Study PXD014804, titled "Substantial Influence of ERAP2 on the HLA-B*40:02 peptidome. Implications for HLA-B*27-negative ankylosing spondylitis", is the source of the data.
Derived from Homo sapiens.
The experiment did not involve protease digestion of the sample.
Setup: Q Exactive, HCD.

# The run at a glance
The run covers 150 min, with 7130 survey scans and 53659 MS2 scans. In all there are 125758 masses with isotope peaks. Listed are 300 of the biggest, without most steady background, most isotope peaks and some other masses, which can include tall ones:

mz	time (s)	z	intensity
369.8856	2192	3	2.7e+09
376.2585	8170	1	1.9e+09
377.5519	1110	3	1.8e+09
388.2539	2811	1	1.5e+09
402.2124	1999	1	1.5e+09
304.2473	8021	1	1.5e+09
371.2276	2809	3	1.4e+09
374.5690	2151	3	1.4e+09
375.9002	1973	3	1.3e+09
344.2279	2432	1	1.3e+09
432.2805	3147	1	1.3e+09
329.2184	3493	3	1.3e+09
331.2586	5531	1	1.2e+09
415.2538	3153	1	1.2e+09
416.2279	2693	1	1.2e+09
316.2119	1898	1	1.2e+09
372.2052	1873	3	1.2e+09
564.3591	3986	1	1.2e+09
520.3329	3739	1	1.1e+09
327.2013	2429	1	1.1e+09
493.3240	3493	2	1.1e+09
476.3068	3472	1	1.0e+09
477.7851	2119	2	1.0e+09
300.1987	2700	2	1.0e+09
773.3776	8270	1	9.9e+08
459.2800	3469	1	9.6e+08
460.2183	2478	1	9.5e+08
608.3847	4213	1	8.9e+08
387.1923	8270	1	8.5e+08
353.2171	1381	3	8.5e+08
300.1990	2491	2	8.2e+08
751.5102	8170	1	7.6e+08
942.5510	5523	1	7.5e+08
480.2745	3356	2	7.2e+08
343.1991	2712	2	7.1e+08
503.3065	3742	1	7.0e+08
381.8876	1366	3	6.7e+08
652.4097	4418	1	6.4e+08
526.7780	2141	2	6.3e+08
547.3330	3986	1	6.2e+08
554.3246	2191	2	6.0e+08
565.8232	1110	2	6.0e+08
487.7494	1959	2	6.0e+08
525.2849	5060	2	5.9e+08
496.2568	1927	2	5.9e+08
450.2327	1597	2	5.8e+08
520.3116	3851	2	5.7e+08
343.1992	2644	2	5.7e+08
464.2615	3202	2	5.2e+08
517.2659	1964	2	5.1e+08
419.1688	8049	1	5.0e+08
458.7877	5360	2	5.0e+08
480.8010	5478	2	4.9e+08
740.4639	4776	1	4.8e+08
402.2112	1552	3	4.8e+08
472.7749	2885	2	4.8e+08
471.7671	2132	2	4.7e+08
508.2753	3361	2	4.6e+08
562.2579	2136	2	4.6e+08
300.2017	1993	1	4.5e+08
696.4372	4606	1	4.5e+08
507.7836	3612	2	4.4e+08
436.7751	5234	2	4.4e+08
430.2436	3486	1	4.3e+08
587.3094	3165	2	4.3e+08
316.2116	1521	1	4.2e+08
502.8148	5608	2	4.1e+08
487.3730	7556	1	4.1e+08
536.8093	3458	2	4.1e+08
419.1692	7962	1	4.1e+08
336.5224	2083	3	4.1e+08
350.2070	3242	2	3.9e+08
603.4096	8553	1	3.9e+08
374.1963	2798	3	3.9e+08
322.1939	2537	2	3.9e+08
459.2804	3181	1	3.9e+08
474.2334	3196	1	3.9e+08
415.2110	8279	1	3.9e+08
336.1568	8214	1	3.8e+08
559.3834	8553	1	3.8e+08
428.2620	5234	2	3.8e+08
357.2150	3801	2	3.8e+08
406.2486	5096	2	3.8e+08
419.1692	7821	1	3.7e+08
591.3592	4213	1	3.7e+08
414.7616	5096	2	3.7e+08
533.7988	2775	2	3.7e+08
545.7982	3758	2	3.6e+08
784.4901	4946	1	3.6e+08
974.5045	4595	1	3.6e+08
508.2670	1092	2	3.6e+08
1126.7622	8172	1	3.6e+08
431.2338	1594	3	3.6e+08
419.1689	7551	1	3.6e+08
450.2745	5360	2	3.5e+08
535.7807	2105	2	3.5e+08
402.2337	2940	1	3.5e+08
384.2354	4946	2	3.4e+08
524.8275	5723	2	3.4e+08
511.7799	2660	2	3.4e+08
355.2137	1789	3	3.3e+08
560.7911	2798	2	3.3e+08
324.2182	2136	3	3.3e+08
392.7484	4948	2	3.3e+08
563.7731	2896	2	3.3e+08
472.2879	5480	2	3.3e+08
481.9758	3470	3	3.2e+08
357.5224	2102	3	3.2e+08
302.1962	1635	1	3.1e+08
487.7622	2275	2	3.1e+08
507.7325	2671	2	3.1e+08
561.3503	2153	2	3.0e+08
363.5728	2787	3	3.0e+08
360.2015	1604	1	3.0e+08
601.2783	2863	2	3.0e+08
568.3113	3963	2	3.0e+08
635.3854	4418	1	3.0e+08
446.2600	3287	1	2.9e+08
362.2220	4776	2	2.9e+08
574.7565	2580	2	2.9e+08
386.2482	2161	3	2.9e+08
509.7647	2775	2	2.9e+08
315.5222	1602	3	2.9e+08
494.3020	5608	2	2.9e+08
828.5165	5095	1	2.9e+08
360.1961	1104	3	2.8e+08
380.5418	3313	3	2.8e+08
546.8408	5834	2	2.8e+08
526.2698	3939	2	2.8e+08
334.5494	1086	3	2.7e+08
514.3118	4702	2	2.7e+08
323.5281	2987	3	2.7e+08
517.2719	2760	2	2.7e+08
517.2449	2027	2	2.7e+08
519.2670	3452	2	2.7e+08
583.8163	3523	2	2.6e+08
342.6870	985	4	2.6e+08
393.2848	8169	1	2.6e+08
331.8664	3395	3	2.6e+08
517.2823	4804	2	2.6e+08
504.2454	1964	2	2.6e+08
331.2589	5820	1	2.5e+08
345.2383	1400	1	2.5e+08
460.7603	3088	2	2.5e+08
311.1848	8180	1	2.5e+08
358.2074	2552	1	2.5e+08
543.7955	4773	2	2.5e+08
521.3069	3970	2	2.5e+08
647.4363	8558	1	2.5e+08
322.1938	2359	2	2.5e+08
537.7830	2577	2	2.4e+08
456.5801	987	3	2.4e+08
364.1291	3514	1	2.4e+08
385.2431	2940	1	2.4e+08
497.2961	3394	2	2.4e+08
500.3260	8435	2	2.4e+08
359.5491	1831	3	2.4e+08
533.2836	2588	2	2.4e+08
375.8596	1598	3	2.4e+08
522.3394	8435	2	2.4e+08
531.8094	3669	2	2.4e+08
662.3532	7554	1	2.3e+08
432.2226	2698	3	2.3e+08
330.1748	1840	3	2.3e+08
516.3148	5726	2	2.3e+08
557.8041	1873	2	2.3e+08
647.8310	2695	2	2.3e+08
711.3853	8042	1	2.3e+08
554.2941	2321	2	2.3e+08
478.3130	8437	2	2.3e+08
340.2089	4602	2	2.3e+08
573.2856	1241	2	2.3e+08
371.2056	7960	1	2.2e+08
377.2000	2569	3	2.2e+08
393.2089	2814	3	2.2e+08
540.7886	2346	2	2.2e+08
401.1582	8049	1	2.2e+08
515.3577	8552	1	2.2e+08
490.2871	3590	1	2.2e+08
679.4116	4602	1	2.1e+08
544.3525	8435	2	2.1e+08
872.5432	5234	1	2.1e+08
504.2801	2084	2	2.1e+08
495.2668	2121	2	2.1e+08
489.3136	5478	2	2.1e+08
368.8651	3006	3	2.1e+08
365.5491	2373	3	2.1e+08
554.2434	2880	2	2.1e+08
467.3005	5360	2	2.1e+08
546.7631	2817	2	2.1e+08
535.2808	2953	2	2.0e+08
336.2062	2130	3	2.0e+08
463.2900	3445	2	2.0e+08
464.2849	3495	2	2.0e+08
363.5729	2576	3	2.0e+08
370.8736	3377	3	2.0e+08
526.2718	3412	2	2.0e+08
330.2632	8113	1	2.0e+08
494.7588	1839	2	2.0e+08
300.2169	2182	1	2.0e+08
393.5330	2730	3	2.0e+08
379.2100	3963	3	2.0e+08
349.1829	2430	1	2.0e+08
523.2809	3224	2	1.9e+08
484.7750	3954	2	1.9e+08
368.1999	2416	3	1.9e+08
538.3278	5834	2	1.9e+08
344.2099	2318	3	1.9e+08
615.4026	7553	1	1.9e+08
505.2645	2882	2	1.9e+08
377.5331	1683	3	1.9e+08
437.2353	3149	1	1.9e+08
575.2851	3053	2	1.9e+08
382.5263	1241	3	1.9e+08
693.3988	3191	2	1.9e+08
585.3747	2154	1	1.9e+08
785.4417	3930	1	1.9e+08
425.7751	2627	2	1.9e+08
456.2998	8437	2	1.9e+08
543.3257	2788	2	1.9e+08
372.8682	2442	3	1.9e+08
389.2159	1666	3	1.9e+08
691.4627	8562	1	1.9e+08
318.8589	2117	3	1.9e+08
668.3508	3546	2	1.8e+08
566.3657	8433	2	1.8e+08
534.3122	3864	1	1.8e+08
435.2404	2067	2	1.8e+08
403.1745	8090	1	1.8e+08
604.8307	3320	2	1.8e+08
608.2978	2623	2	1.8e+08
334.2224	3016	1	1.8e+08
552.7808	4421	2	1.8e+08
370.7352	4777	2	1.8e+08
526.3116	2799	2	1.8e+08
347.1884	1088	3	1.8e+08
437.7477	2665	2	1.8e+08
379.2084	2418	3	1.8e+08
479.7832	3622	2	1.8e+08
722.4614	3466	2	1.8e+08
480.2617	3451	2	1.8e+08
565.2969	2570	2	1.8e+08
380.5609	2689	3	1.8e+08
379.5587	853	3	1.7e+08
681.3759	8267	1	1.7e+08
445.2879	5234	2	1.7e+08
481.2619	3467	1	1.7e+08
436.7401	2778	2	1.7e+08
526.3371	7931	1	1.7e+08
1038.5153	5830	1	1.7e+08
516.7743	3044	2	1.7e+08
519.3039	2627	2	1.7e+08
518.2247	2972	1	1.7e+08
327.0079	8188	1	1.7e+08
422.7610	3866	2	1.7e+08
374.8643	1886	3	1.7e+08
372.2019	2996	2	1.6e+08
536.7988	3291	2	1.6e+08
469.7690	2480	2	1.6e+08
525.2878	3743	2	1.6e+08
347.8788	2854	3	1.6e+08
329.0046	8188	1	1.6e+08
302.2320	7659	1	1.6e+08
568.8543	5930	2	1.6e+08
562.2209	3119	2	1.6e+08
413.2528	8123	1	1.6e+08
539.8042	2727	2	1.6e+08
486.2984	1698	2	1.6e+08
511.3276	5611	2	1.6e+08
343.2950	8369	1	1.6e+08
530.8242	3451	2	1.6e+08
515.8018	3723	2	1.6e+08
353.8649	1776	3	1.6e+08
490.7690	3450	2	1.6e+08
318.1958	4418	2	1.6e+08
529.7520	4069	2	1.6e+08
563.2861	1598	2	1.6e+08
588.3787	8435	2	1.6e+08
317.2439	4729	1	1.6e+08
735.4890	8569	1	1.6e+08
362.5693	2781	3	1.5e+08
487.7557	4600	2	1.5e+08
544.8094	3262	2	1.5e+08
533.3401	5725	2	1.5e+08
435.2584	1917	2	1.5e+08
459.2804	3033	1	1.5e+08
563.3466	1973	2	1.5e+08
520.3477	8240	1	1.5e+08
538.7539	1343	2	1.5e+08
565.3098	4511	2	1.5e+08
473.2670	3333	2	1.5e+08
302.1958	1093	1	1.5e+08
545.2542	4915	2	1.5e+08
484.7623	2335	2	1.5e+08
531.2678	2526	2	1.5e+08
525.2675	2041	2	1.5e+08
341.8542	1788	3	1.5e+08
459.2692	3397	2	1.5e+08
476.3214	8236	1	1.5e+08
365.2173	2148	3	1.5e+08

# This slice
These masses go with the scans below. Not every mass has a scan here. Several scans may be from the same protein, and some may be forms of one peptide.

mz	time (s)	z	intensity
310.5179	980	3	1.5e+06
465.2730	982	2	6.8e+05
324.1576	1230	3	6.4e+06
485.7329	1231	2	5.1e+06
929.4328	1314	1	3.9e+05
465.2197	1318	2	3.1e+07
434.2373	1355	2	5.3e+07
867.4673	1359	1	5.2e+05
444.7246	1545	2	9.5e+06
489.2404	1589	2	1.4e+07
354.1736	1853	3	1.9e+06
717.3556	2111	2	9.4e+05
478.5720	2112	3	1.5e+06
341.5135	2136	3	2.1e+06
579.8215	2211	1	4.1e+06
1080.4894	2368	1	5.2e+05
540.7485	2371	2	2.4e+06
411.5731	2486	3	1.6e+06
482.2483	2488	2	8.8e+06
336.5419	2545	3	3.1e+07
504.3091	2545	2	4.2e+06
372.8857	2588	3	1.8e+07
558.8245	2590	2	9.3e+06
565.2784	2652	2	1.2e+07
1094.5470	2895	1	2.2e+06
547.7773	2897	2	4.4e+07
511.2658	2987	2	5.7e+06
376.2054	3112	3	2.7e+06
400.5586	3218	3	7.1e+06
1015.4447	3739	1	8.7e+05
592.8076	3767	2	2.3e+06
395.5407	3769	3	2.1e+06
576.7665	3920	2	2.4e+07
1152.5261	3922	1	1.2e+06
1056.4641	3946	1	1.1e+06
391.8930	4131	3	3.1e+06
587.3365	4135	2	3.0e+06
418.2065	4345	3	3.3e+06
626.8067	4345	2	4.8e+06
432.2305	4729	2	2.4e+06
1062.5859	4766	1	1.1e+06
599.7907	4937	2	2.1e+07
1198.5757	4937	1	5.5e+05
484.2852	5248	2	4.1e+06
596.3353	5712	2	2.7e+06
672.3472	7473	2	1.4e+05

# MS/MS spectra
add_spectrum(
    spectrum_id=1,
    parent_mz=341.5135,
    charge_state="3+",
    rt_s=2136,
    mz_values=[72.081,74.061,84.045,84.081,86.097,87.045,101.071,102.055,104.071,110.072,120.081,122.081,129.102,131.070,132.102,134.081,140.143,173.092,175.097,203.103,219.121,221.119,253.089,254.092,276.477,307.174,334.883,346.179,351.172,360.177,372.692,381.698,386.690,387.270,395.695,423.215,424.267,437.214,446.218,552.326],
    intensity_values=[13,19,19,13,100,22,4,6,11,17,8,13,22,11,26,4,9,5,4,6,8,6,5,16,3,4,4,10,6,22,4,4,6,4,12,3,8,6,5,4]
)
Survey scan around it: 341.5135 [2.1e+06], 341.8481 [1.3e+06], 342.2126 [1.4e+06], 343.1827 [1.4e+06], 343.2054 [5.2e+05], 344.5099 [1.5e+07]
Proposed sequence: TEHTLHATL (prob. 0.90)
From: Nephrocystin-4 (NPHP4, O75161)
Fragment assignments:
a1	74.061
E-H2O immonium	84.045
L/I immonium	86.097
E immonium	102.055
H immonium	110.072
y1	132.102
int AT	173.092
a2	203.103
b6-H2O²⁺	351.172
b6²⁺	360.177
b7-H2O²⁺	386.690
b7²⁺	395.695
b8-H2O²⁺	437.214
b8²⁺	446.218

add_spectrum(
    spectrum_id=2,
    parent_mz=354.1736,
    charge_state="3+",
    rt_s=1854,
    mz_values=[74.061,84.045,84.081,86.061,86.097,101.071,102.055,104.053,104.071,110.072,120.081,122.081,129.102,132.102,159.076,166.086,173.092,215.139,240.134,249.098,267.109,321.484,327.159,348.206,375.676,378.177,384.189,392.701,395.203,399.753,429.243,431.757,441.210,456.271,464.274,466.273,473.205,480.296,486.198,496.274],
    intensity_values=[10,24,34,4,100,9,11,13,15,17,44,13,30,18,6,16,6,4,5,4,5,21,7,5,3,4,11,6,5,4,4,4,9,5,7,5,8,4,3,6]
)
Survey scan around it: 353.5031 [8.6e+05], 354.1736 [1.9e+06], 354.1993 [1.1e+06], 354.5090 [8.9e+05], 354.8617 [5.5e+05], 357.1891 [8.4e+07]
Proposed sequence: KEHVGTDQF (prob. 0.90)
From: NADH dehydrogenase [ubiquinone] 1 alpha subcomplex assembly factor 2 (NDUFAF2, Q8N183)
Fragment assignments:
T immonium	74.061
E-H2O immonium	84.045
K-NH3 immonium	84.081
Q immonium	101.071
E immonium	102.055
H immonium	110.072
F immonium	120.081
y1	166.086
b2-H2O	240.134
b7-NH3²⁺	375.676
b3-NH3	378.177
b7²⁺	384.189
b3	395.203

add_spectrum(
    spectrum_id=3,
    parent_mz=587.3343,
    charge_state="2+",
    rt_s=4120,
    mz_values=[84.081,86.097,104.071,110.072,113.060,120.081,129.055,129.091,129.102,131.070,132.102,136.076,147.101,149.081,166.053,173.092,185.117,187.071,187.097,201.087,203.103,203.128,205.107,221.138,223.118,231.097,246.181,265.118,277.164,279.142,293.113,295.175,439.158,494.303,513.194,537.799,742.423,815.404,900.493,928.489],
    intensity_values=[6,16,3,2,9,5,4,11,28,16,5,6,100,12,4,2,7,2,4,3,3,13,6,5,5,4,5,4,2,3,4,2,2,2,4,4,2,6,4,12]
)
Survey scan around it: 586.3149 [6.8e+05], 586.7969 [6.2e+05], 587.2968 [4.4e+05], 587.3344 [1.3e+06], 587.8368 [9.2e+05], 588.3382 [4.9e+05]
Proposed sequence: GEPRDIFLKV (prob. 0.90)
From: Nephrocystin-4 (NPHP4, O75161)
Fragment assignments:
K-NH3 immonium	84.081
L/I immonium	86.097
F immonium	120.081
b2	187.071
y2	246.181
y8²⁺	494.303
b7	815.404
a8	900.493
b8	928.489

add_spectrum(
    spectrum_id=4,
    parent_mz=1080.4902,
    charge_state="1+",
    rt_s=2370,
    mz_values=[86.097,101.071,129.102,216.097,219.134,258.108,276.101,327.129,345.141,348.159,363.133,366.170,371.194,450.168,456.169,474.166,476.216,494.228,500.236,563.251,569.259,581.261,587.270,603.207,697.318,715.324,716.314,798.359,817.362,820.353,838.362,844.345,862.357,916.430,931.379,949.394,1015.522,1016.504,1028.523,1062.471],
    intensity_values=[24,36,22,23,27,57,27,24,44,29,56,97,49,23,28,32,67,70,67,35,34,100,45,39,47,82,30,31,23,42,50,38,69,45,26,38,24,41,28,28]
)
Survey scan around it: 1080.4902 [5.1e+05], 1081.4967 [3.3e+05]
Proposed sequence: IEQESQM(+15.99)SL (prob. 0.99)
From: PMS1 protein homolog 1 (PMS1, P54277)
Fragment assignments:
L/I immonium	86.097
Q immonium	101.071
int SQ	216.097
y2	219.134
int EQ	258.108
int QM(+15.99)	276.101
int QES-H2O	327.129
int QES	345.141
y3-H2O	348.159
int SQM(+15.99)	363.133
y3	366.170
b3	371.194
int SQM(+15.99)S	450.168
y4-H2O	476.216
y4	494.228
b4	500.236
y5-H2O	563.251
b5-H2O	569.259
y5	581.261
b5	587.270
b6-H2O	697.318
b6	715.324
b7-CH4SO	798.359
y7-H2O	820.353
y7	838.362
b7-H2O	844.345
b7	862.357
b8-H2O	931.379
b8	949.394
parent-H2O	1062.471

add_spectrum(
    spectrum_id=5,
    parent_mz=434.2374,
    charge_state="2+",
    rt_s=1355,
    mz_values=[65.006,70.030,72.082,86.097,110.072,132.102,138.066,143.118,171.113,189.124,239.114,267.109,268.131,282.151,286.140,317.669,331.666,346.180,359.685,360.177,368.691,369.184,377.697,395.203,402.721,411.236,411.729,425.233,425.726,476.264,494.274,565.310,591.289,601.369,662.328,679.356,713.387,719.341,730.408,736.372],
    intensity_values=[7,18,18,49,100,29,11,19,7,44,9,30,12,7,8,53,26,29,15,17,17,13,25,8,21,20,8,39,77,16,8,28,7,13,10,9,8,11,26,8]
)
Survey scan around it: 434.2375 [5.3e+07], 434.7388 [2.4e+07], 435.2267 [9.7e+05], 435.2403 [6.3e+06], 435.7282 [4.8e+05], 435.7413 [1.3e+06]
Proposed sequence: HEKVANGL (prob. 0.99)
From: Endoplasmic reticulum-Golgi intermediate compartment protein 3 (ERGIC3, Q9Y282)
Fragment assignments:
V immonium	72.082
L/I immonium	86.097
H immonium	110.072
y1	132.102
y2-H2O	171.113
y2	189.124
a2	239.114
b2	267.109
y3-NH3	286.140
b6-NH3²⁺	331.666
b7-H2O²⁺	359.685
b7-NH3²⁺	360.177
b7²⁺	368.691
b3	395.203
parent-H2O²⁺	425.233
parent-NH3²⁺	425.726
b4-H2O	476.264
b4	494.274
b5	565.310
y6	601.369
b6-NH3	662.328
b6	679.356
y7-NH3	713.387
b7-NH3	719.341
y7	730.408
b7	736.372

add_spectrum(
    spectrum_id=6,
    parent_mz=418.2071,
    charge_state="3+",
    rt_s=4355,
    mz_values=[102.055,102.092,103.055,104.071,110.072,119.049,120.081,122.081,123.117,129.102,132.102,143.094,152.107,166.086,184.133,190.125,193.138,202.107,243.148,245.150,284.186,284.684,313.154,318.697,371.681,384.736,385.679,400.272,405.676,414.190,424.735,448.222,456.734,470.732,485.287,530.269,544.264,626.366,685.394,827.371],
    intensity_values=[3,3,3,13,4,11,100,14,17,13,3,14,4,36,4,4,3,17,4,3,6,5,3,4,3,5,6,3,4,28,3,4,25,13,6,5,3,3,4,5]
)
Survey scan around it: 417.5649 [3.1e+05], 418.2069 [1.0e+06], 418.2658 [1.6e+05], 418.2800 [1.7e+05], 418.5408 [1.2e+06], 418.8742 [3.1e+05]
Proposed sequence: KELDM(+15.99)HGIFF (prob. 0.90)
From: Toll-like receptor 9 (TLR9, Q9NR96)
Fragment assignments:
E immonium	102.055
H immonium	110.072
F immonium	120.081
y1	166.086
y2	313.154
b6²⁺	385.679
b7-NH3²⁺	405.676
b7²⁺	414.190
b8²⁺	470.732
b9²⁺	544.264
b7	827.371

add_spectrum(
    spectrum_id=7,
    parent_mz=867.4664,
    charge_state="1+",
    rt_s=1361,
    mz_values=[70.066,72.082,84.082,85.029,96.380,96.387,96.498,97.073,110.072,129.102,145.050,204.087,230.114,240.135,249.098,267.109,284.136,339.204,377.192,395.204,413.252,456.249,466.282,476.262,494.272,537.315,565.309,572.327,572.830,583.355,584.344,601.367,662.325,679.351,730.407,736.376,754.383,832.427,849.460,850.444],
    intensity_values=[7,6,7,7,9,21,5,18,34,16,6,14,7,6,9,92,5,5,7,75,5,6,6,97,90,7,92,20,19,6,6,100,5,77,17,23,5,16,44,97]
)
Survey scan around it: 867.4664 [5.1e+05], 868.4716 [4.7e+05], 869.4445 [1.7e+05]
Same neutral mass as scan 5, at another charge and at about the same time. Shared peaks include scan 5's b2, b3, b4, b5, b6, b7, y6 and y7.
Proposed sequence: HEKVANGL (prob. 0.99)
From: Endoplasmic reticulum-Golgi intermediate compartment protein 3 (ERGIC3, Q9Y282)
Fragment assignments:
V immonium	72.082
K-NH3 immonium	84.082
H immonium	110.072
b2	267.109
b3	395.204
int KVAN	413.252
y5-NH3	456.249
b4-H2O	476.262
b4	494.272
a5	537.315
b5	565.309
y6-NH3	584.344
y6	601.367
b6-NH3	662.325
b6	679.351
y7	730.407
b7	736.376
parent-H2O	849.460
parent-NH3	850.444

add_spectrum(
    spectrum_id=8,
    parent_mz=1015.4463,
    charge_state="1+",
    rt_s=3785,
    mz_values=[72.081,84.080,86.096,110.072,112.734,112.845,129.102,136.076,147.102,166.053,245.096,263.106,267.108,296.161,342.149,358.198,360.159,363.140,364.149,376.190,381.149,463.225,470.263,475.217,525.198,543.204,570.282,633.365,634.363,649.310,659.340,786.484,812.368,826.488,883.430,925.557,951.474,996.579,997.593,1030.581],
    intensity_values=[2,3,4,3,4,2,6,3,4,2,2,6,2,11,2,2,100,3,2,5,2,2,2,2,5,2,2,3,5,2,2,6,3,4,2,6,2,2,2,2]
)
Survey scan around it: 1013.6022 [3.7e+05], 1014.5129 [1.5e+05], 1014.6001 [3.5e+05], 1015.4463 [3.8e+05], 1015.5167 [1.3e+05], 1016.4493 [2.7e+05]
Proposed sequence: YDYTIPPM(+15.99) (prob. 0.98)
From: Deoxyuridine 5'-triphosphate nucleotidohydrolase, mitochondrial (DUT, P33316)
Fragment assignments:
L/I immonium	86.096
Y immonium	136.076
y1	166.053
y2-H2O	245.096
y2	263.106
y3-CH4SO	296.161
y3-H2O	342.149
y3	360.159
b4-H2O	525.198
b4	543.204

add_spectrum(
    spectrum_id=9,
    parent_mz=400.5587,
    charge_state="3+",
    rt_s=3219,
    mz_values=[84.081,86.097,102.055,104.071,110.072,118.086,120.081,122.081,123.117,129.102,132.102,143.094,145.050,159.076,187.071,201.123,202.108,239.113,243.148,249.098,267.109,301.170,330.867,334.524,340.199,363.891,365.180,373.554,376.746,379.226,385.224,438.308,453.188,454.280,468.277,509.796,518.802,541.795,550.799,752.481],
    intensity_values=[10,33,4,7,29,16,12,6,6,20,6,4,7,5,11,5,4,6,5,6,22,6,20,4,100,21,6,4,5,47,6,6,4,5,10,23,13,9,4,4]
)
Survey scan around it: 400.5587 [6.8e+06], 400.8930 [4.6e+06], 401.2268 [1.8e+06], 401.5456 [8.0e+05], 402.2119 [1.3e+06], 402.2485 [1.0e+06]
Proposed sequence: HEWKKLIM(+15.99)V (prob. 0.99)
From: Ribonuclease T2 (RNASET2, O00584)
Fragment assignments:
K-NH3 immonium	84.081
L/I immonium	86.097
E immonium	102.055
H immonium	110.072
y1	118.086
y2-CH4SO	201.123
a2	239.113
b2-H2O	249.098
b2	267.109
parent-CH4SO³⁺	379.226
b3	453.188
b7²⁺	468.277
b8²⁺	541.795

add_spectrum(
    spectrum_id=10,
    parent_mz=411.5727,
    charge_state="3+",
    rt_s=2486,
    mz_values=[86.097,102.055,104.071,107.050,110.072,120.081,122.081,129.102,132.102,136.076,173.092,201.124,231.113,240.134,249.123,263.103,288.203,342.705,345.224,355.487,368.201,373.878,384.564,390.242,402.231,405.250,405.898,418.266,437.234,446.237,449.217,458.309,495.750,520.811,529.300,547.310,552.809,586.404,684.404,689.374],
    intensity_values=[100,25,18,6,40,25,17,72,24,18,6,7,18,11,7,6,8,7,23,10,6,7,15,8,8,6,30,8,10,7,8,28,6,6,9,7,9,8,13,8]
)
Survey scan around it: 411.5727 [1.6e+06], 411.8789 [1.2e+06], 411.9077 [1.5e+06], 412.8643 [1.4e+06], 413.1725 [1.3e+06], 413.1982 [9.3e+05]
Proposed sequence: KEM(+15.99)LEKIGRL (prob. 0.99)
From: Nucleoprotein TPR (TPR, P12270)
Fragment assignments:
L/I immonium	86.097
E immonium	102.055
y1	132.102
b2-H2O	240.134
y2	288.203
y3	345.224
parent-CH4SO³⁺	390.242
parent-NH3³⁺	405.898
y4	458.309
y9-CH4SO²⁺	520.811
y9²⁺	552.809
y5	586.404

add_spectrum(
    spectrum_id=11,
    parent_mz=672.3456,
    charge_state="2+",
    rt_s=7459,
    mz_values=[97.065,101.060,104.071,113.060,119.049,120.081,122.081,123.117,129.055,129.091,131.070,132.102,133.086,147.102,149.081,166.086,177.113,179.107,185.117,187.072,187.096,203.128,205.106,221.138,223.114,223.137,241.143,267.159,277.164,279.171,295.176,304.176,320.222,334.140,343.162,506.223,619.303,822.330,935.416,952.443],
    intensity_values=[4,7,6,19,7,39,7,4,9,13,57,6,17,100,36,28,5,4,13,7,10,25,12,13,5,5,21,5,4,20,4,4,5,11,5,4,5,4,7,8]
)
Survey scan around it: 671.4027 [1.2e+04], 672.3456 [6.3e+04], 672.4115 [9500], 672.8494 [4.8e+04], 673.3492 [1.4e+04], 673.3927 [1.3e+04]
Proposed sequence: GEFLYDNLIIF (prob. 0.99)
From: Dolichyl-diphosphooligosaccharide--protein glycosyltransferase 48 kDa subunit (DDOST, P39656)
Fragment assignments:
F immonium	120.081
y1	166.086
b2	187.072
y2	279.171
b3	334.140
int DNL	343.162
int LYDN	506.223
b7-NH3	822.330
b8-NH3	935.416
b8	952.443

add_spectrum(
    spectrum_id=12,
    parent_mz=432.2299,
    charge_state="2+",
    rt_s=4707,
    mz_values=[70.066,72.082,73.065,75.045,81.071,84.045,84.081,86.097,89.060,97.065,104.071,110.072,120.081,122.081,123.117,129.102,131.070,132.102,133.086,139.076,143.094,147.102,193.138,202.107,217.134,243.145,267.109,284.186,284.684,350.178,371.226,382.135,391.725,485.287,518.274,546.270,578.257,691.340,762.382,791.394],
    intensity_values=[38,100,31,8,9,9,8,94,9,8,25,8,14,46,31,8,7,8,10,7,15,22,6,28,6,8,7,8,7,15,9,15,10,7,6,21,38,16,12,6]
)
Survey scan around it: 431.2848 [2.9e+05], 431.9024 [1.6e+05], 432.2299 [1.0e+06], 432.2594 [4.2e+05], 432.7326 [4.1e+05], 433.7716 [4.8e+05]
Proposed sequence: none found

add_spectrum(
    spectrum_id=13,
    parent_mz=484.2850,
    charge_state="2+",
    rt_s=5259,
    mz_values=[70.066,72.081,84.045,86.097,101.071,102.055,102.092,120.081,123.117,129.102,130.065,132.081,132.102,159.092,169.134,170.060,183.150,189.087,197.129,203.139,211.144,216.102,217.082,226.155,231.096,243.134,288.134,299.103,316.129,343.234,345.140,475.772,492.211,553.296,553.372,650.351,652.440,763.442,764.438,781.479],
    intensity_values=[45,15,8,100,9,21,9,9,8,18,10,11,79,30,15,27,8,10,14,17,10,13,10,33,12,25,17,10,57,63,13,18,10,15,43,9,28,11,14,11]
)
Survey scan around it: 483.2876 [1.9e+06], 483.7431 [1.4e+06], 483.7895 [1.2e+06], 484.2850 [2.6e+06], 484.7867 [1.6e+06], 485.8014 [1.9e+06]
Proposed sequence: WEVPLPKV (prob. 0.99)
From: Ribosome biogenesis protein NSA2 homolog (NSA2, O95478)
Fragment assignments:
P immonium	70.066
V immonium	72.081
E-H2O immonium	84.045
L/I immonium	86.097
E immonium	102.055
W immonium	159.092
int VP-CO	169.134
int PL-CO	183.150
int VP	197.129
int PL	211.144
int PK	226.155
a2	288.134
b2	316.129
y3	343.234
parent-NH3²⁺	475.772
y5	553.372
y6	652.440
y7	781.479

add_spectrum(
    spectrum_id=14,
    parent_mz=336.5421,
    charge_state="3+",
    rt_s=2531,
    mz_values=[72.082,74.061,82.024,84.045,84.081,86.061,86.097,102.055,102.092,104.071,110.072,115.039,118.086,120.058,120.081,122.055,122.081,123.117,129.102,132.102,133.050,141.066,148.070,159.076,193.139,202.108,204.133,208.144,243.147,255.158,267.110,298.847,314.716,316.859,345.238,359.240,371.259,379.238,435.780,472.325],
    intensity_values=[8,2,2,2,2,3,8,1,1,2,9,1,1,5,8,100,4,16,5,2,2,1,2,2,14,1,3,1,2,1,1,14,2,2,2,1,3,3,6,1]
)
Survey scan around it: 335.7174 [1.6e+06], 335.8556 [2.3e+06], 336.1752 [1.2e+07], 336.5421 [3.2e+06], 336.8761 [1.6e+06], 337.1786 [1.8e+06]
Proposed sequence: HELRIARL (prob. 0.90)
From: Small ribosomal subunit protein mS26 (MRPS26, Q9BYN8)
Fragment assignments:
E-H2O immonium	84.045
L/I immonium	86.097
E immonium	102.055
H immonium	110.072
y1	132.102
b2	267.110
y5²⁺	314.716
y3	359.240
y6²⁺	371.259
y7²⁺	435.780
y4	472.325

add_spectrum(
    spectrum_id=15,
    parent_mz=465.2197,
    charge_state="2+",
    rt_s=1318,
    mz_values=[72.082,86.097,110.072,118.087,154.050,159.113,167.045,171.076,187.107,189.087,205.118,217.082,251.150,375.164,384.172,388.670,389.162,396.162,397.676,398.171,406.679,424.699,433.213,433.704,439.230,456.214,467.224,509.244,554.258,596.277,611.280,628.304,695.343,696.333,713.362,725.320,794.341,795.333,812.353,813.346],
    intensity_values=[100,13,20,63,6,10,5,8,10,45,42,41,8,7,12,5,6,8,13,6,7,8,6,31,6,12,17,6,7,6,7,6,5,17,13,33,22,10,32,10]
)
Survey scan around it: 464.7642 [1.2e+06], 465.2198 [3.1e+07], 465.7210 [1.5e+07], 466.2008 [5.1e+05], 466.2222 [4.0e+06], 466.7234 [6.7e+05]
Proposed sequence: SEIHSGNSV (prob. 0.99)
From: B-cell receptor CD22 (CD22, P20273)
Fragment assignments:
V immonium	72.082
L/I immonium	86.097
H immonium	110.072
y1	118.087
y2-H2O	187.107
a2	189.087
y2	205.118
b2	217.082
int IH	251.150
int HSGN	396.162
b8-H2O²⁺	397.676
b8-NH3²⁺	398.171
b8²⁺	406.679
a4	439.230
parent-H2O²⁺	456.214
b4	467.224
b5	554.258
b6	611.280
y7-H2O	695.343
y7-NH3	696.333
y7	713.362
b7	725.320
b8-H2O	794.341
b8-NH3	795.333
b8	812.353

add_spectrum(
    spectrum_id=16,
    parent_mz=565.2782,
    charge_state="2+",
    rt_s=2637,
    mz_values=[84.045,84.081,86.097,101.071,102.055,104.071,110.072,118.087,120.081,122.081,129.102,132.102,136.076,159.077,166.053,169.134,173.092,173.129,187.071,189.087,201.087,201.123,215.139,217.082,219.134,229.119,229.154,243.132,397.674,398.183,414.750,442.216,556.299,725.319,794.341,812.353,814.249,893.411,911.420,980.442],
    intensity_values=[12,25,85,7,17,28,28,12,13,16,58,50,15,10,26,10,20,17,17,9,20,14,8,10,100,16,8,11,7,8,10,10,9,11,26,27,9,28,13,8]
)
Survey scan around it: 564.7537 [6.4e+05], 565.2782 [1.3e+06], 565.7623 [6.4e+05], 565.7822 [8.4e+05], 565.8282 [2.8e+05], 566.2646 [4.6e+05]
Relative to scan 15, this peptide measures about 200.12 Da heavier. Shared peaks include scan 15's b2, b7 and b8.
Proposed sequence: SEIHSGNSVSL (prob. 0.99)
From: B-cell receptor CD22 (CD22, P20273)
Fragment assignments:
E-H2O immonium	84.045
L/I immonium	86.097
E immonium	102.055
H immonium	110.072
y1	132.102
a2	189.087
y2-H2O	201.123
int EI-CO	215.139
b2	217.082
y2	219.134
int EI	243.132
b8-H2O²⁺	397.674
b7	725.319
b8-H2O	794.341
b8	812.353
b9-H2O	893.411
b9	911.420
b10-H2O	980.442

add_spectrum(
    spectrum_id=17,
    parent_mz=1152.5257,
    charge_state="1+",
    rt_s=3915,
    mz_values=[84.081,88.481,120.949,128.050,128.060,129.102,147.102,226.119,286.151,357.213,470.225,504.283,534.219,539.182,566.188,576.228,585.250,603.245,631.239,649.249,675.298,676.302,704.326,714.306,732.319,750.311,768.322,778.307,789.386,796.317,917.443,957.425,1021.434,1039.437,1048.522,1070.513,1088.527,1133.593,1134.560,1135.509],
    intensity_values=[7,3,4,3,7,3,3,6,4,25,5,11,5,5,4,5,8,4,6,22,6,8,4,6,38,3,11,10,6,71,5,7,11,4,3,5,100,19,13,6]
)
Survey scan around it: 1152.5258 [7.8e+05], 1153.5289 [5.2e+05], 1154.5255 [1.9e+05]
Proposed sequence: KEEM(+15.99)DFPQL (prob. 0.99)
From: Eukaryotic translation initiation factor 3 subunit D (EIF3D, O15371)
Fragment assignments:
K-NH3 immonium	84.081
y3	357.213
b4-CH4SO	470.225
y4	504.283
b4	534.219
int EM(+15.99)DF	539.182
b5-CH4SO	585.250
b5-H2O	631.239
b5	649.249
b6-CH4SO	732.319
a6	768.322
b6-H2O	778.307
b6	796.317
b8-CH4SO	957.425
b8	1021.434
parent-CH4SO	1088.527
parent-NH3	1135.509

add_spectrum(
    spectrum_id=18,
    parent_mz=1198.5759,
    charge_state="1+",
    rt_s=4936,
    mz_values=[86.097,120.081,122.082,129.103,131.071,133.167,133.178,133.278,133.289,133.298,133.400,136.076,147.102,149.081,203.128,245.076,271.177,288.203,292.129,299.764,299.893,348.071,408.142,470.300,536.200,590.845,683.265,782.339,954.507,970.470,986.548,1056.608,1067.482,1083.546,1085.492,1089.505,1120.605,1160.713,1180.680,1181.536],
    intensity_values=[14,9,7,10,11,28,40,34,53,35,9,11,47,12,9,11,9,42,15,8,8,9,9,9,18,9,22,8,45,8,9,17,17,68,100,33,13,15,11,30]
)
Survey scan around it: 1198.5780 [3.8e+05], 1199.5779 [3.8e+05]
Proposed sequence: DEYQFVERL (prob. 0.99)
From: Large ribosomal subunit protein mL49 (MRPL49, Q13405)
Fragment assignments:
L/I immonium	86.097
F immonium	120.081
Y immonium	136.076
b2	245.076
y2	288.203
b3	408.142
b4	536.200
b5	683.265
b6	782.339
y7	954.507
b8	1067.482
y8	1083.546
parent-NH3	1181.536

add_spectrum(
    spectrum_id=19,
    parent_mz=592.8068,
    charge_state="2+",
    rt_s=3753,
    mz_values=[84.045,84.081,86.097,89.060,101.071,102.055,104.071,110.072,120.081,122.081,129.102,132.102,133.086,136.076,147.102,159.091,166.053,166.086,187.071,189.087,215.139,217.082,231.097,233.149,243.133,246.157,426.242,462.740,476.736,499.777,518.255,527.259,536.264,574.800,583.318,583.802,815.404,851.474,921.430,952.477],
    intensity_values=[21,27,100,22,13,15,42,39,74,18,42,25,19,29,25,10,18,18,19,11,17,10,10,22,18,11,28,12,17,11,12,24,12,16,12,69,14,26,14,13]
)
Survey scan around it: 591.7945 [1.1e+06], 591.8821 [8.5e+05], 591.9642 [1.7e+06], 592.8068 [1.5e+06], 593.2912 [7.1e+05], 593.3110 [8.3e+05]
Proposed sequence: GEFPDLHRTI (prob. 0.85) / something unlisted (prob. 0.15)
From: TraB domain-containing protein (TRABD, Q9H4I3)
Fragment assignments:
E-H2O immonium	84.045
L/I immonium	86.097
E immonium	102.055
H immonium	110.072
F immonium	120.081
y1	132.102
b2	187.071
y2-H2O	215.139
y2	233.149
y7²⁺	426.242
b8²⁺	476.736
y8²⁺	499.777
b9-H2O²⁺	518.255
b9²⁺	527.259
parent-H2O²⁺	583.802
y7	851.474

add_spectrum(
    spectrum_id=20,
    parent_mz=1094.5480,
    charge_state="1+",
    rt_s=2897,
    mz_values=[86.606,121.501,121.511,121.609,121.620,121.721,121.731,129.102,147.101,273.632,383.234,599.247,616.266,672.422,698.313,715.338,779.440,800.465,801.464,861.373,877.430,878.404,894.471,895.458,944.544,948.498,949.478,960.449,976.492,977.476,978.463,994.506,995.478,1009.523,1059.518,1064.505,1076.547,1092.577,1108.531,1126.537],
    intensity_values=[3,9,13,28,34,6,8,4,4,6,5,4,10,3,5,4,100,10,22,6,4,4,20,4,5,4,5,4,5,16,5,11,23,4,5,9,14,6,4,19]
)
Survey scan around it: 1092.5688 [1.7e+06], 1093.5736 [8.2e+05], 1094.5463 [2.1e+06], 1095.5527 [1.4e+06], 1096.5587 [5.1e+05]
Proposed sequence: AEDGSRVYVV (prob. 0.99)
From: TraB domain-containing protein (TRABD, Q9H4I3)
Fragment assignments:
b6-NH3	599.247
b6	616.266
b7-NH3	698.313
b7	715.338
y7	779.440
b8-NH3	861.373
y8-NH3	877.430
b8	878.404
y8	894.471
a9	949.478
b9-NH3	960.449
b9	977.476
parent-H2O	1076.547

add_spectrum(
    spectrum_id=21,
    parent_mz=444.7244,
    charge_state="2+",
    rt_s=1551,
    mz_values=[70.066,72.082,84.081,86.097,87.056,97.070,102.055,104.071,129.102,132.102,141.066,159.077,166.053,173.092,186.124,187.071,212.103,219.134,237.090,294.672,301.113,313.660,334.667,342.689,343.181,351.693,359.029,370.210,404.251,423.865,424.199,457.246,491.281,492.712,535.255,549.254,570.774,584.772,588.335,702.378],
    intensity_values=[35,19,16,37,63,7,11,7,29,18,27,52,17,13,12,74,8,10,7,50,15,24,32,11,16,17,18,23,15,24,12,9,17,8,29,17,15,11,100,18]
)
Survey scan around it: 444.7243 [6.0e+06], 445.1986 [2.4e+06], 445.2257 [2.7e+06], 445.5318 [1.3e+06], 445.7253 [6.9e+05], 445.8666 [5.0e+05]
Proposed sequence: GENPSGKSL (prob. 0.99)
From: Tubulin monoglutamylase TTLL4 (TTLL4, Q14679)
Fragment assignments:
P immonium	70.066
K-NH3 immonium	84.081
L/I immonium	86.097
N immonium	87.056
E immonium	102.055
y1	132.102
a2	159.077
int GK	186.124
b2	187.071
int NP	212.103
y2	219.134
y6²⁺	294.672
b3	301.113
y7-H2O²⁺	342.689
y7-NH3²⁺	343.181
y7²⁺	351.693
int PSGK	370.210
y4	404.251
y5	491.281
y6	588.335
y7	702.378

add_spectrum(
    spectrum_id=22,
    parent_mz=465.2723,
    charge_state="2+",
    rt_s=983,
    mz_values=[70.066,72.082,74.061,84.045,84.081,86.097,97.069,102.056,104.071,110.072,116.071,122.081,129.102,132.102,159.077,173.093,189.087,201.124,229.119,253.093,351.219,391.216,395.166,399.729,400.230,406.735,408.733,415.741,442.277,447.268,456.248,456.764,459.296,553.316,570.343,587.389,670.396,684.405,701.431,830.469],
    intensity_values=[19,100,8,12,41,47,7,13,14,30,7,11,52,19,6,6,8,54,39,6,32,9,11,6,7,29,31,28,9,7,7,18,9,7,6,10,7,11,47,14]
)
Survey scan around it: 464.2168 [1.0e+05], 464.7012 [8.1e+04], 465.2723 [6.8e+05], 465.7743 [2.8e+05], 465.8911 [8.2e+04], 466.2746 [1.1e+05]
Proposed sequence: VENKKAQL (prob. 0.90)
From: Large ribosomal subunit protein eL8 (RPL7A, P62424)
Fragment assignments:
V immonium	72.082
E-H2O immonium	84.045
K-NH3 immonium	84.081
L/I immonium	86.097
E immonium	102.056
y1	132.102
a2	201.124
b2	229.119
y6²⁺	351.219
b7-NH3²⁺	391.216
b7²⁺	399.729
y7-H2O²⁺	406.735
y7²⁺	415.741
int NKKA	442.277
parent-NH3²⁺	456.764
y4	459.296
y5	587.389
b6	670.396
y6-NH3	684.405
y6	701.431
y7	830.469

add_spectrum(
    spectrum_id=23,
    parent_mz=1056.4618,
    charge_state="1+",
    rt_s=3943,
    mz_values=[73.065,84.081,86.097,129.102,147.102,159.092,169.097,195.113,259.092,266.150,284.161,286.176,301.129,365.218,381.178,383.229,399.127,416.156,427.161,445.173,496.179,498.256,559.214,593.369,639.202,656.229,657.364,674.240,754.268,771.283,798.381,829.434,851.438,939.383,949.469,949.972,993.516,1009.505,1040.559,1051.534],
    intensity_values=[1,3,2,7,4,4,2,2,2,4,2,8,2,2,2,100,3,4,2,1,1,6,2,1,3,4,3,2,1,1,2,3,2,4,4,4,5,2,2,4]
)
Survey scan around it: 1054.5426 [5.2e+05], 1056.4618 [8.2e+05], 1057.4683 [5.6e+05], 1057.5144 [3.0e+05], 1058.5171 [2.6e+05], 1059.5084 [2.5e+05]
Proposed sequence: EEWNDPPAV (prob. 0.99)
From: Exostosin-2 (EXT2, Q93063)
Fragment assignments:
W immonium	159.092
int PA	169.097
int PP	195.113
b2	259.092
int PPA	266.150
y3	286.176
int WN	301.129
y4-H2O	365.218
int DPPA	381.178
y4	383.229
int WND	416.156
b3	445.173
y5	498.256
b4	559.214
b5-H2O	656.229
b5	674.240
b6-NH3	754.268
y7	798.381
b8	939.383

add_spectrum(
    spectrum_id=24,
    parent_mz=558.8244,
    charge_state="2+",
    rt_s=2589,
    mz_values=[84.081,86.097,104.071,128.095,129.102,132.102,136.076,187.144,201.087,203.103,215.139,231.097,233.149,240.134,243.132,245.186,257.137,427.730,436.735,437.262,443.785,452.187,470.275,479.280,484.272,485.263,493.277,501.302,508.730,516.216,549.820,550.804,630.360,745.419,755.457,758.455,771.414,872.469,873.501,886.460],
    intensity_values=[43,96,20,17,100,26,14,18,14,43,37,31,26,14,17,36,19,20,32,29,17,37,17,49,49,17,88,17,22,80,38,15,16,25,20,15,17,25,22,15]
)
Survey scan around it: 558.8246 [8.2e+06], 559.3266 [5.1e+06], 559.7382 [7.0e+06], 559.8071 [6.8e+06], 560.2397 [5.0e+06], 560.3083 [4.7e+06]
Proposed sequence: TEKKHFTIL (prob. 0.99)
From: Eukaryotic peptide chain release factor GTP-binding subunit ERF3A (GSPT1, P15170)
Fragment assignments:
K-NH3 immonium	84.081
L/I immonium	86.097
y1	132.102
int TI-CO	187.144
a2	203.103
int TI	215.139
b2	231.097
y2	245.186
b7-H2O²⁺	427.730
b7²⁺	436.735
b8-H2O²⁺	484.272
b8²⁺	493.277
parent-H2O²⁺	549.820
y5	630.360
y6	758.455
b6	771.414
b7	872.469

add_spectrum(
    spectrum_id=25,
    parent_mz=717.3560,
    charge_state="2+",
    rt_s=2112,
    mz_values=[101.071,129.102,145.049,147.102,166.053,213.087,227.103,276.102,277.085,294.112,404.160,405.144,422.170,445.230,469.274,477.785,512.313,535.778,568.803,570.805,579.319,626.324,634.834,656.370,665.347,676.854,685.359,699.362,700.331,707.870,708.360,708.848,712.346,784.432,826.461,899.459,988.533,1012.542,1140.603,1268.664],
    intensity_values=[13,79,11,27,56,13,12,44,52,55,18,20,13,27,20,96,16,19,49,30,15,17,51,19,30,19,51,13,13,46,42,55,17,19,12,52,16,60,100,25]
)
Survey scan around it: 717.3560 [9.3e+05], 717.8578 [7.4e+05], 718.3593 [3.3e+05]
Proposed sequence: KERLEQDLQQM(+15.99) (prob. 0.99)
From: Nucleoprotein TPR (TPR, P12270)
Fragment assignments:
Q immonium	101.071
y1	166.053
y2-H2O	276.102
y2-NH3	277.085
y2	294.112
y3-H2O	404.160
y3-NH3	405.144
y3	422.170
b9²⁺	570.805
b10-NH3²⁺	626.324
b10²⁺	634.834
b5	656.370
parent-CH4SO²⁺	685.359
parent-NH3²⁺	708.848
b6	784.432
b7	899.459
b8	1012.542
b9	1140.603
b10	1268.664

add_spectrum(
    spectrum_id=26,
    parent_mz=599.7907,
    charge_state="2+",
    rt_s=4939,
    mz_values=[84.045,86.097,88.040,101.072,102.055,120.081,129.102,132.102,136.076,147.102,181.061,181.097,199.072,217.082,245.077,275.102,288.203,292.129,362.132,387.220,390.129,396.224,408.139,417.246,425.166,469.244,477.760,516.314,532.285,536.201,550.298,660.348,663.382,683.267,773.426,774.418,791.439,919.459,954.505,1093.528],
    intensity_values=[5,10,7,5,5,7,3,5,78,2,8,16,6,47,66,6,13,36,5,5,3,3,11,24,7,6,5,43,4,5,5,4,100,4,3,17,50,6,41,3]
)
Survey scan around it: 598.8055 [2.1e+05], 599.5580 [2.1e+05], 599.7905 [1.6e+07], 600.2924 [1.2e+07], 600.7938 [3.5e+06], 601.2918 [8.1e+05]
The same neutral mass as scan 18, at another charge and at about the same time. The peaks in common include that scan's b2, b3, b4, b5, y2 and y7.
Proposed sequence: DEYQFVERL (prob. 0.99)
From: Large ribosomal subunit protein mL49 (MRPL49, Q13405)
Fragment assignments:
E-H2O immonium	84.045
L/I immonium	86.097
a1	88.040
Q immonium	101.072
E immonium	102.055
F immonium	120.081
y1	132.102
Y immonium	136.076
a2	217.082
b2	245.077
y2	288.203
int YQ	292.129
y6-H2O²⁺	387.220
b3-H2O	390.129
y6²⁺	396.224
b3	408.139
y3	417.246
y7-NH3²⁺	469.244
y7²⁺	477.760
y4	516.314
int FVER	532.285
b4	536.201
y5	663.382
b5	683.267
y6-H2O	773.426
y6-NH3	774.418
y6	791.439
y7	954.505

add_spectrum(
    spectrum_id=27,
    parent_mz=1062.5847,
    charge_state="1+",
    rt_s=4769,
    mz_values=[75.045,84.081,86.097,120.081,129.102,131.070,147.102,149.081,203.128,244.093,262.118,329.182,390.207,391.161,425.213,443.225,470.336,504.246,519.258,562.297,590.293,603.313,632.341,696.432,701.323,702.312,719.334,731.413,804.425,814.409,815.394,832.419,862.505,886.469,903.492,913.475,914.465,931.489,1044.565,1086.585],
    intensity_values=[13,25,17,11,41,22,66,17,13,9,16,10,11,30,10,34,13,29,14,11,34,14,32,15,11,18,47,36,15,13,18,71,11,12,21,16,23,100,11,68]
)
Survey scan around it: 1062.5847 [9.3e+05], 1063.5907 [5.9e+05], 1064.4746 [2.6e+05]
Proposed sequence: AEKNFELVI (prob. 0.99)
From: Multifunctional protein CAD (CAD, P27708)
Fragment assignments:
K-NH3 immonium	84.081
L/I immonium	86.097
F immonium	120.081
int NF	262.118
b3	329.182
int NFE	391.161
b4-H2O	425.213
b4	443.225
int NFEL	504.246
int EKNF	519.258
a5	562.297
b5	590.293
b6-H2O	701.323
b6-NH3	702.312
b6	719.334
a7	804.425
b7-H2O	814.409
b7-NH3	815.394
b7	832.419
y7	862.505
a8	903.492
b8-H2O	913.475
b8-NH3	914.465
b8	931.489
parent-H2O	1044.565

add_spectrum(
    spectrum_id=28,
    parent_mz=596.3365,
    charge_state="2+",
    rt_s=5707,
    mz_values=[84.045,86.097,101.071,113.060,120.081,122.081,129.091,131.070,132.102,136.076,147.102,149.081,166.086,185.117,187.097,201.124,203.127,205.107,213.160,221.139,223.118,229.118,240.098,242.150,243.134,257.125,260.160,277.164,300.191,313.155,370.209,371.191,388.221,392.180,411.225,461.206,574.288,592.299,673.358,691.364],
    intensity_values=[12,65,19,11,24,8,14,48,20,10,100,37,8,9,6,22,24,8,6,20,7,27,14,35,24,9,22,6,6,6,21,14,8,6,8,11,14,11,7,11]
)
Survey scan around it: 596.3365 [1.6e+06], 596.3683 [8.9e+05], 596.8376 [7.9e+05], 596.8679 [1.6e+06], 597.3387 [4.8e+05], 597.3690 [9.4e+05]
Proposed sequence: VEYSIVIQQL (prob. 0.99)
From: Dolichyl-diphosphooligosaccharide--protein glycosyltransferase 48 kDa subunit (DDOST, P39656)
Fragment assignments:
E-H2O immonium	84.045
L/I immonium	86.097
Q immonium	101.071
y1	132.102
Y immonium	136.076
a2	201.124
b2	229.118
y2-H2O	242.150
y2-NH3	243.134
y2	260.160
int SIV	300.191
y3-H2O	370.209
y3-NH3	371.191
y3	388.221
b3	392.180
b4-H2O	461.206
b5-H2O	574.288
b5	592.299
b6-H2O	673.358
b6	691.364

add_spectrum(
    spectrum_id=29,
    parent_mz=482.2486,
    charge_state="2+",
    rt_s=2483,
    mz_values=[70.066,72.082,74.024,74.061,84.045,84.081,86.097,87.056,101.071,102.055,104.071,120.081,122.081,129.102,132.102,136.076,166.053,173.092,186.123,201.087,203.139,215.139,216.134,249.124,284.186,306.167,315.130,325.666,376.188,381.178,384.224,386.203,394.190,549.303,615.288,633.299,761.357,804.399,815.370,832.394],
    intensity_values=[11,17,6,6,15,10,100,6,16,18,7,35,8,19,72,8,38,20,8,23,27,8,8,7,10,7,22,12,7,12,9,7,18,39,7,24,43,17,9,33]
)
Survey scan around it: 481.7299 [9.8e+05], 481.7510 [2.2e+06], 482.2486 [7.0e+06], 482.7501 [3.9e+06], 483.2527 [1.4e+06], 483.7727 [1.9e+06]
Proposed sequence: FERAEQAL (prob. 0.90)
From: tRNA-dihydrouridine(47) synthase [NAD(P)(+)]-like (DUS3L, Q96G46)
Fragment assignments:
E-H2O immonium	84.045
L/I immonium	86.097
Q immonium	101.071
E immonium	102.055
F immonium	120.081
y1	132.102
int AE-CO	173.092
int AE	201.087
y2	203.139
a2	249.124
b5-H2O	615.288
b5	633.299
b6	761.357
a7	804.399
b7-NH3	815.370
b7	832.394

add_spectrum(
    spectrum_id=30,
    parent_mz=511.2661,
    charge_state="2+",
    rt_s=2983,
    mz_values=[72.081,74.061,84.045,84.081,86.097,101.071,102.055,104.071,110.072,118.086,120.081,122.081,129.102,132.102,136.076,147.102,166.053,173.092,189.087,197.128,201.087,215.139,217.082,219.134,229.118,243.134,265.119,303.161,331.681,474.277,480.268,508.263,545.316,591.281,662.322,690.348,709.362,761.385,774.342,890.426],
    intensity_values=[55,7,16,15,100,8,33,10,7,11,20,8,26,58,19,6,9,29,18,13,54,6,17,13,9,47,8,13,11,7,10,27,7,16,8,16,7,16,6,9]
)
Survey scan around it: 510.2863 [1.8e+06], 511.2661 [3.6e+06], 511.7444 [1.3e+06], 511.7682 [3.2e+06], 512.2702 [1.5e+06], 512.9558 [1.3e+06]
Proposed sequence: SEKM(+15.99)VVAEL (prob. 0.99)
From: A-kinase anchor protein 9 (AKAP9, Q99996)
Fragment assignments:
V immonium	72.081
E-H2O immonium	84.045
K-NH3 immonium	84.081
L/I immonium	86.097
E immonium	102.055
y1	132.102
int AE-CO	173.092
a2	189.087
int AE	201.087
b2	217.082
y2-H2O	243.134
int KM(+15.99)VV	474.277
b5	591.281
b6	690.348
b7	761.385
b8	890.426

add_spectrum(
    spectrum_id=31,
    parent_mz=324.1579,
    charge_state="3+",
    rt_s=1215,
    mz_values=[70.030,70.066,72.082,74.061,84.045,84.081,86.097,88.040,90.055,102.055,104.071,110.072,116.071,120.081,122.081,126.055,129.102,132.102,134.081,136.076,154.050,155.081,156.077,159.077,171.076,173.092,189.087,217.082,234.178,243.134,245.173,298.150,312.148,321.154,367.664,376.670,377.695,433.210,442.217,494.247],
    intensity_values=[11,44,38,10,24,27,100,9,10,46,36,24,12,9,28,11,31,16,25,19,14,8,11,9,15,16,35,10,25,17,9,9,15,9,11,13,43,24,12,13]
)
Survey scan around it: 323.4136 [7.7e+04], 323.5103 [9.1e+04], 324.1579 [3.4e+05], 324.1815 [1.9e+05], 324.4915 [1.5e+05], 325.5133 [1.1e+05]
Proposed sequence: SEAERHEL (prob. 0.90)
From: Endoplasmic reticulum-Golgi intermediate compartment protein 3 (ERGIC3, Q9Y282)
Fragment assignments:
E-H2O immonium	84.045
L/I immonium	86.097
E immonium	102.055
H immonium	110.072
y1	132.102
a2	189.087
b2	217.082
y2-H2O	243.134
y6²⁺	377.695
y7-H2O²⁺	433.210
y7²⁺	442.217
int AERH	494.247

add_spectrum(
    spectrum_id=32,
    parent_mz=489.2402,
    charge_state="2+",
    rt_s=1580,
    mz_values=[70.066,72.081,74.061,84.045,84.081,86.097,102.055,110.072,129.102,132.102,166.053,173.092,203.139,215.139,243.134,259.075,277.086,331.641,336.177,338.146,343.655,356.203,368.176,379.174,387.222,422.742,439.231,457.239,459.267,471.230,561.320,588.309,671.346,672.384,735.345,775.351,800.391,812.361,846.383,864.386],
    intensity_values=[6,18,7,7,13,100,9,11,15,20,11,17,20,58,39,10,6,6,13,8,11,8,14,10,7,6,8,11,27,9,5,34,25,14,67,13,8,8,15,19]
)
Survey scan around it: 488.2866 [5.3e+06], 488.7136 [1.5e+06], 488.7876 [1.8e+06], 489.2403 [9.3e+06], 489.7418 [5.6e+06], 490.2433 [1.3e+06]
Proposed sequence: LEM(+15.99)EGRQV (prob. 0.99)
From: Integrator complex subunit 11 (INTS11, Q5TA45)
Fragment assignments:
V immonium	72.081
E-H2O immonium	84.045
L/I immonium	86.097
E immonium	102.055
a2	215.139
b2	243.134
int EM(+15.99)-H2O	259.075
int EM(+15.99)	277.086
y6-CH4SO²⁺	336.177
y6²⁺	368.176
parent-CH4SO²⁺	457.239
y4	459.267
int EGRQ	471.230
y5	588.309
y6-CH4SO	671.346
y6	735.345
y7-CH4SO	800.391
y7-H2O	846.383
y7	864.386

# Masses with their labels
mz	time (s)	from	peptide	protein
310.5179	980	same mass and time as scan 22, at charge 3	VENKKAQL	RPL7A
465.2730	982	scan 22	VENKKAQL	RPL7A
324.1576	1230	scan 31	SEAERHEL	ERGIC3
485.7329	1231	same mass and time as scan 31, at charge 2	SEAERHEL	ERGIC3
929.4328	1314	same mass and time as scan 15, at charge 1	SEIHSGNSV	CD22
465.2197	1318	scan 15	SEIHSGNSV	CD22
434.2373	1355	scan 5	HEKVANGL	ERGIC3
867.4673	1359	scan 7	HEKVANGL	ERGIC3
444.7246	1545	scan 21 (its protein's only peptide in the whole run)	GENPSGKSL	TTLL4 (rests on one peptide)
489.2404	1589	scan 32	LEM(+15.99)EGRQV	INTS11
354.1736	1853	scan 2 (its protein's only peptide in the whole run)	KEHVGTDQF	NDUFAF2 (rests on one peptide)
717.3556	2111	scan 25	KERLEQDLQQM(+15.99)	TPR
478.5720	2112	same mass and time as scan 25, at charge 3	KERLEQDLQQM(+15.99)	TPR
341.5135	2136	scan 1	TEHTLHATL	NPHP4
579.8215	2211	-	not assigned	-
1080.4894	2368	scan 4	IEQESQM(+15.99)SL	PMS1
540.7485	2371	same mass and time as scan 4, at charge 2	IEQESQM(+15.99)SL	PMS1
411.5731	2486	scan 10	KEM(+15.99)LEKIGRL	TPR
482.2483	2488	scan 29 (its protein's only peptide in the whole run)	FERAEQAL	DUS3L (rests on one peptide)
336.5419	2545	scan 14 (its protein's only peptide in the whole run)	HELRIARL	MRPS26 (rests on one peptide)
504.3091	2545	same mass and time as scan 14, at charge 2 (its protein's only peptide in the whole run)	HELRIARL	MRPS26 (rests on one peptide)
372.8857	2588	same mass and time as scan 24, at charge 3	TEKKHFTIL	GSPT1
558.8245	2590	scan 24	TEKKHFTIL	GSPT1
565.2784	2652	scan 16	SEIHSGNSVSL	CD22
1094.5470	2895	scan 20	AEDGSRVYVV	TRABD
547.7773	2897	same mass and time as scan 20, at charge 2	AEDGSRVYVV	TRABD
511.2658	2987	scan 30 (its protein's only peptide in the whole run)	SEKM(+15.99)VVAEL	AKAP9 (rests on one peptide)
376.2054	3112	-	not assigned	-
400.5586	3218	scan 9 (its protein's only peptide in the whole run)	HEWKKLIM(+15.99)V	RNASET2 (rests on one peptide)
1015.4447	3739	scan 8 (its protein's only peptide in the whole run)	YDYTIPPM(+15.99)	DUT (rests on one peptide)
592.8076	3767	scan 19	GEFPDLHRTI	TRABD
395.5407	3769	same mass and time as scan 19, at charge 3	GEFPDLHRTI	TRABD
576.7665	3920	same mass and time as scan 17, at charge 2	KEEM(+15.99)DFPQL	EIF3D
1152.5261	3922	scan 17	KEEM(+15.99)DFPQL	EIF3D
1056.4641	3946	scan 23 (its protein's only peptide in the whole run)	EEWNDPPAV	EXT2 (rests on one peptide)
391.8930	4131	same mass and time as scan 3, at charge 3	GEPRDIFLKV	NPHP4
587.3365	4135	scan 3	GEPRDIFLKV	NPHP4
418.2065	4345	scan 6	KELDM(+15.99)HGIFF	TLR9
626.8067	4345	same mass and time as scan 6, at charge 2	KELDM(+15.99)HGIFF	TLR9
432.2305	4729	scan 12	not assigned	-
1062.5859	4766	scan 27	AEKNFELVI	CAD
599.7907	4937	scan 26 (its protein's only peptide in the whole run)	DEYQFVERL	MRPL49 (rests on one peptide)
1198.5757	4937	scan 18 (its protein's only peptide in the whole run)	DEYQFVERL	MRPL49 (rests on one peptide)
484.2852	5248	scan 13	WEVPLPKV	NSA2
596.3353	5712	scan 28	VEYSIVIQQL	DDOST
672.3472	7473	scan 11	GEFLYDNLIIF	DDOST

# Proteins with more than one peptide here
- Scans 1 and 3: 2 peptides of Nephrocystin-4 (NPHP4, O75161). These scans cover residues 977-985 and 1189-1198 of its 1426 residues.
- Scans 5, 7 and 31: 2 peptides of Endoplasmic reticulum-Golgi intermediate compartment protein 3 (ERGIC3, Q9Y282). These scans cover residues 117-124 and 305-312 of its 383 residues.
- Scans 10 and 25: 2 peptides of Nucleoprotein TPR (TPR, P12270). These scans cover residues 340-349 and 1283-1293 of its 2363 residues.
- Scans 11 and 28: 2 peptides of Dolichyl-diphosphooligosaccharide--protein glycosyltransferase 48 kDa subunit (DDOST, P39656). These scans cover residues 90-100 and 331-340 of its 456 residues.
- Scans 15 and 16: 2 peptides of B-cell receptor CD22 (CD22, P20273). These scans cover residues 517-527 of its 847 residues.
- Scans 19 and 20: 2 peptides of TraB domain-containing protein (TRABD, Q9H4I3). These scans cover residues 69-78 and 246-255 of its 376 residues.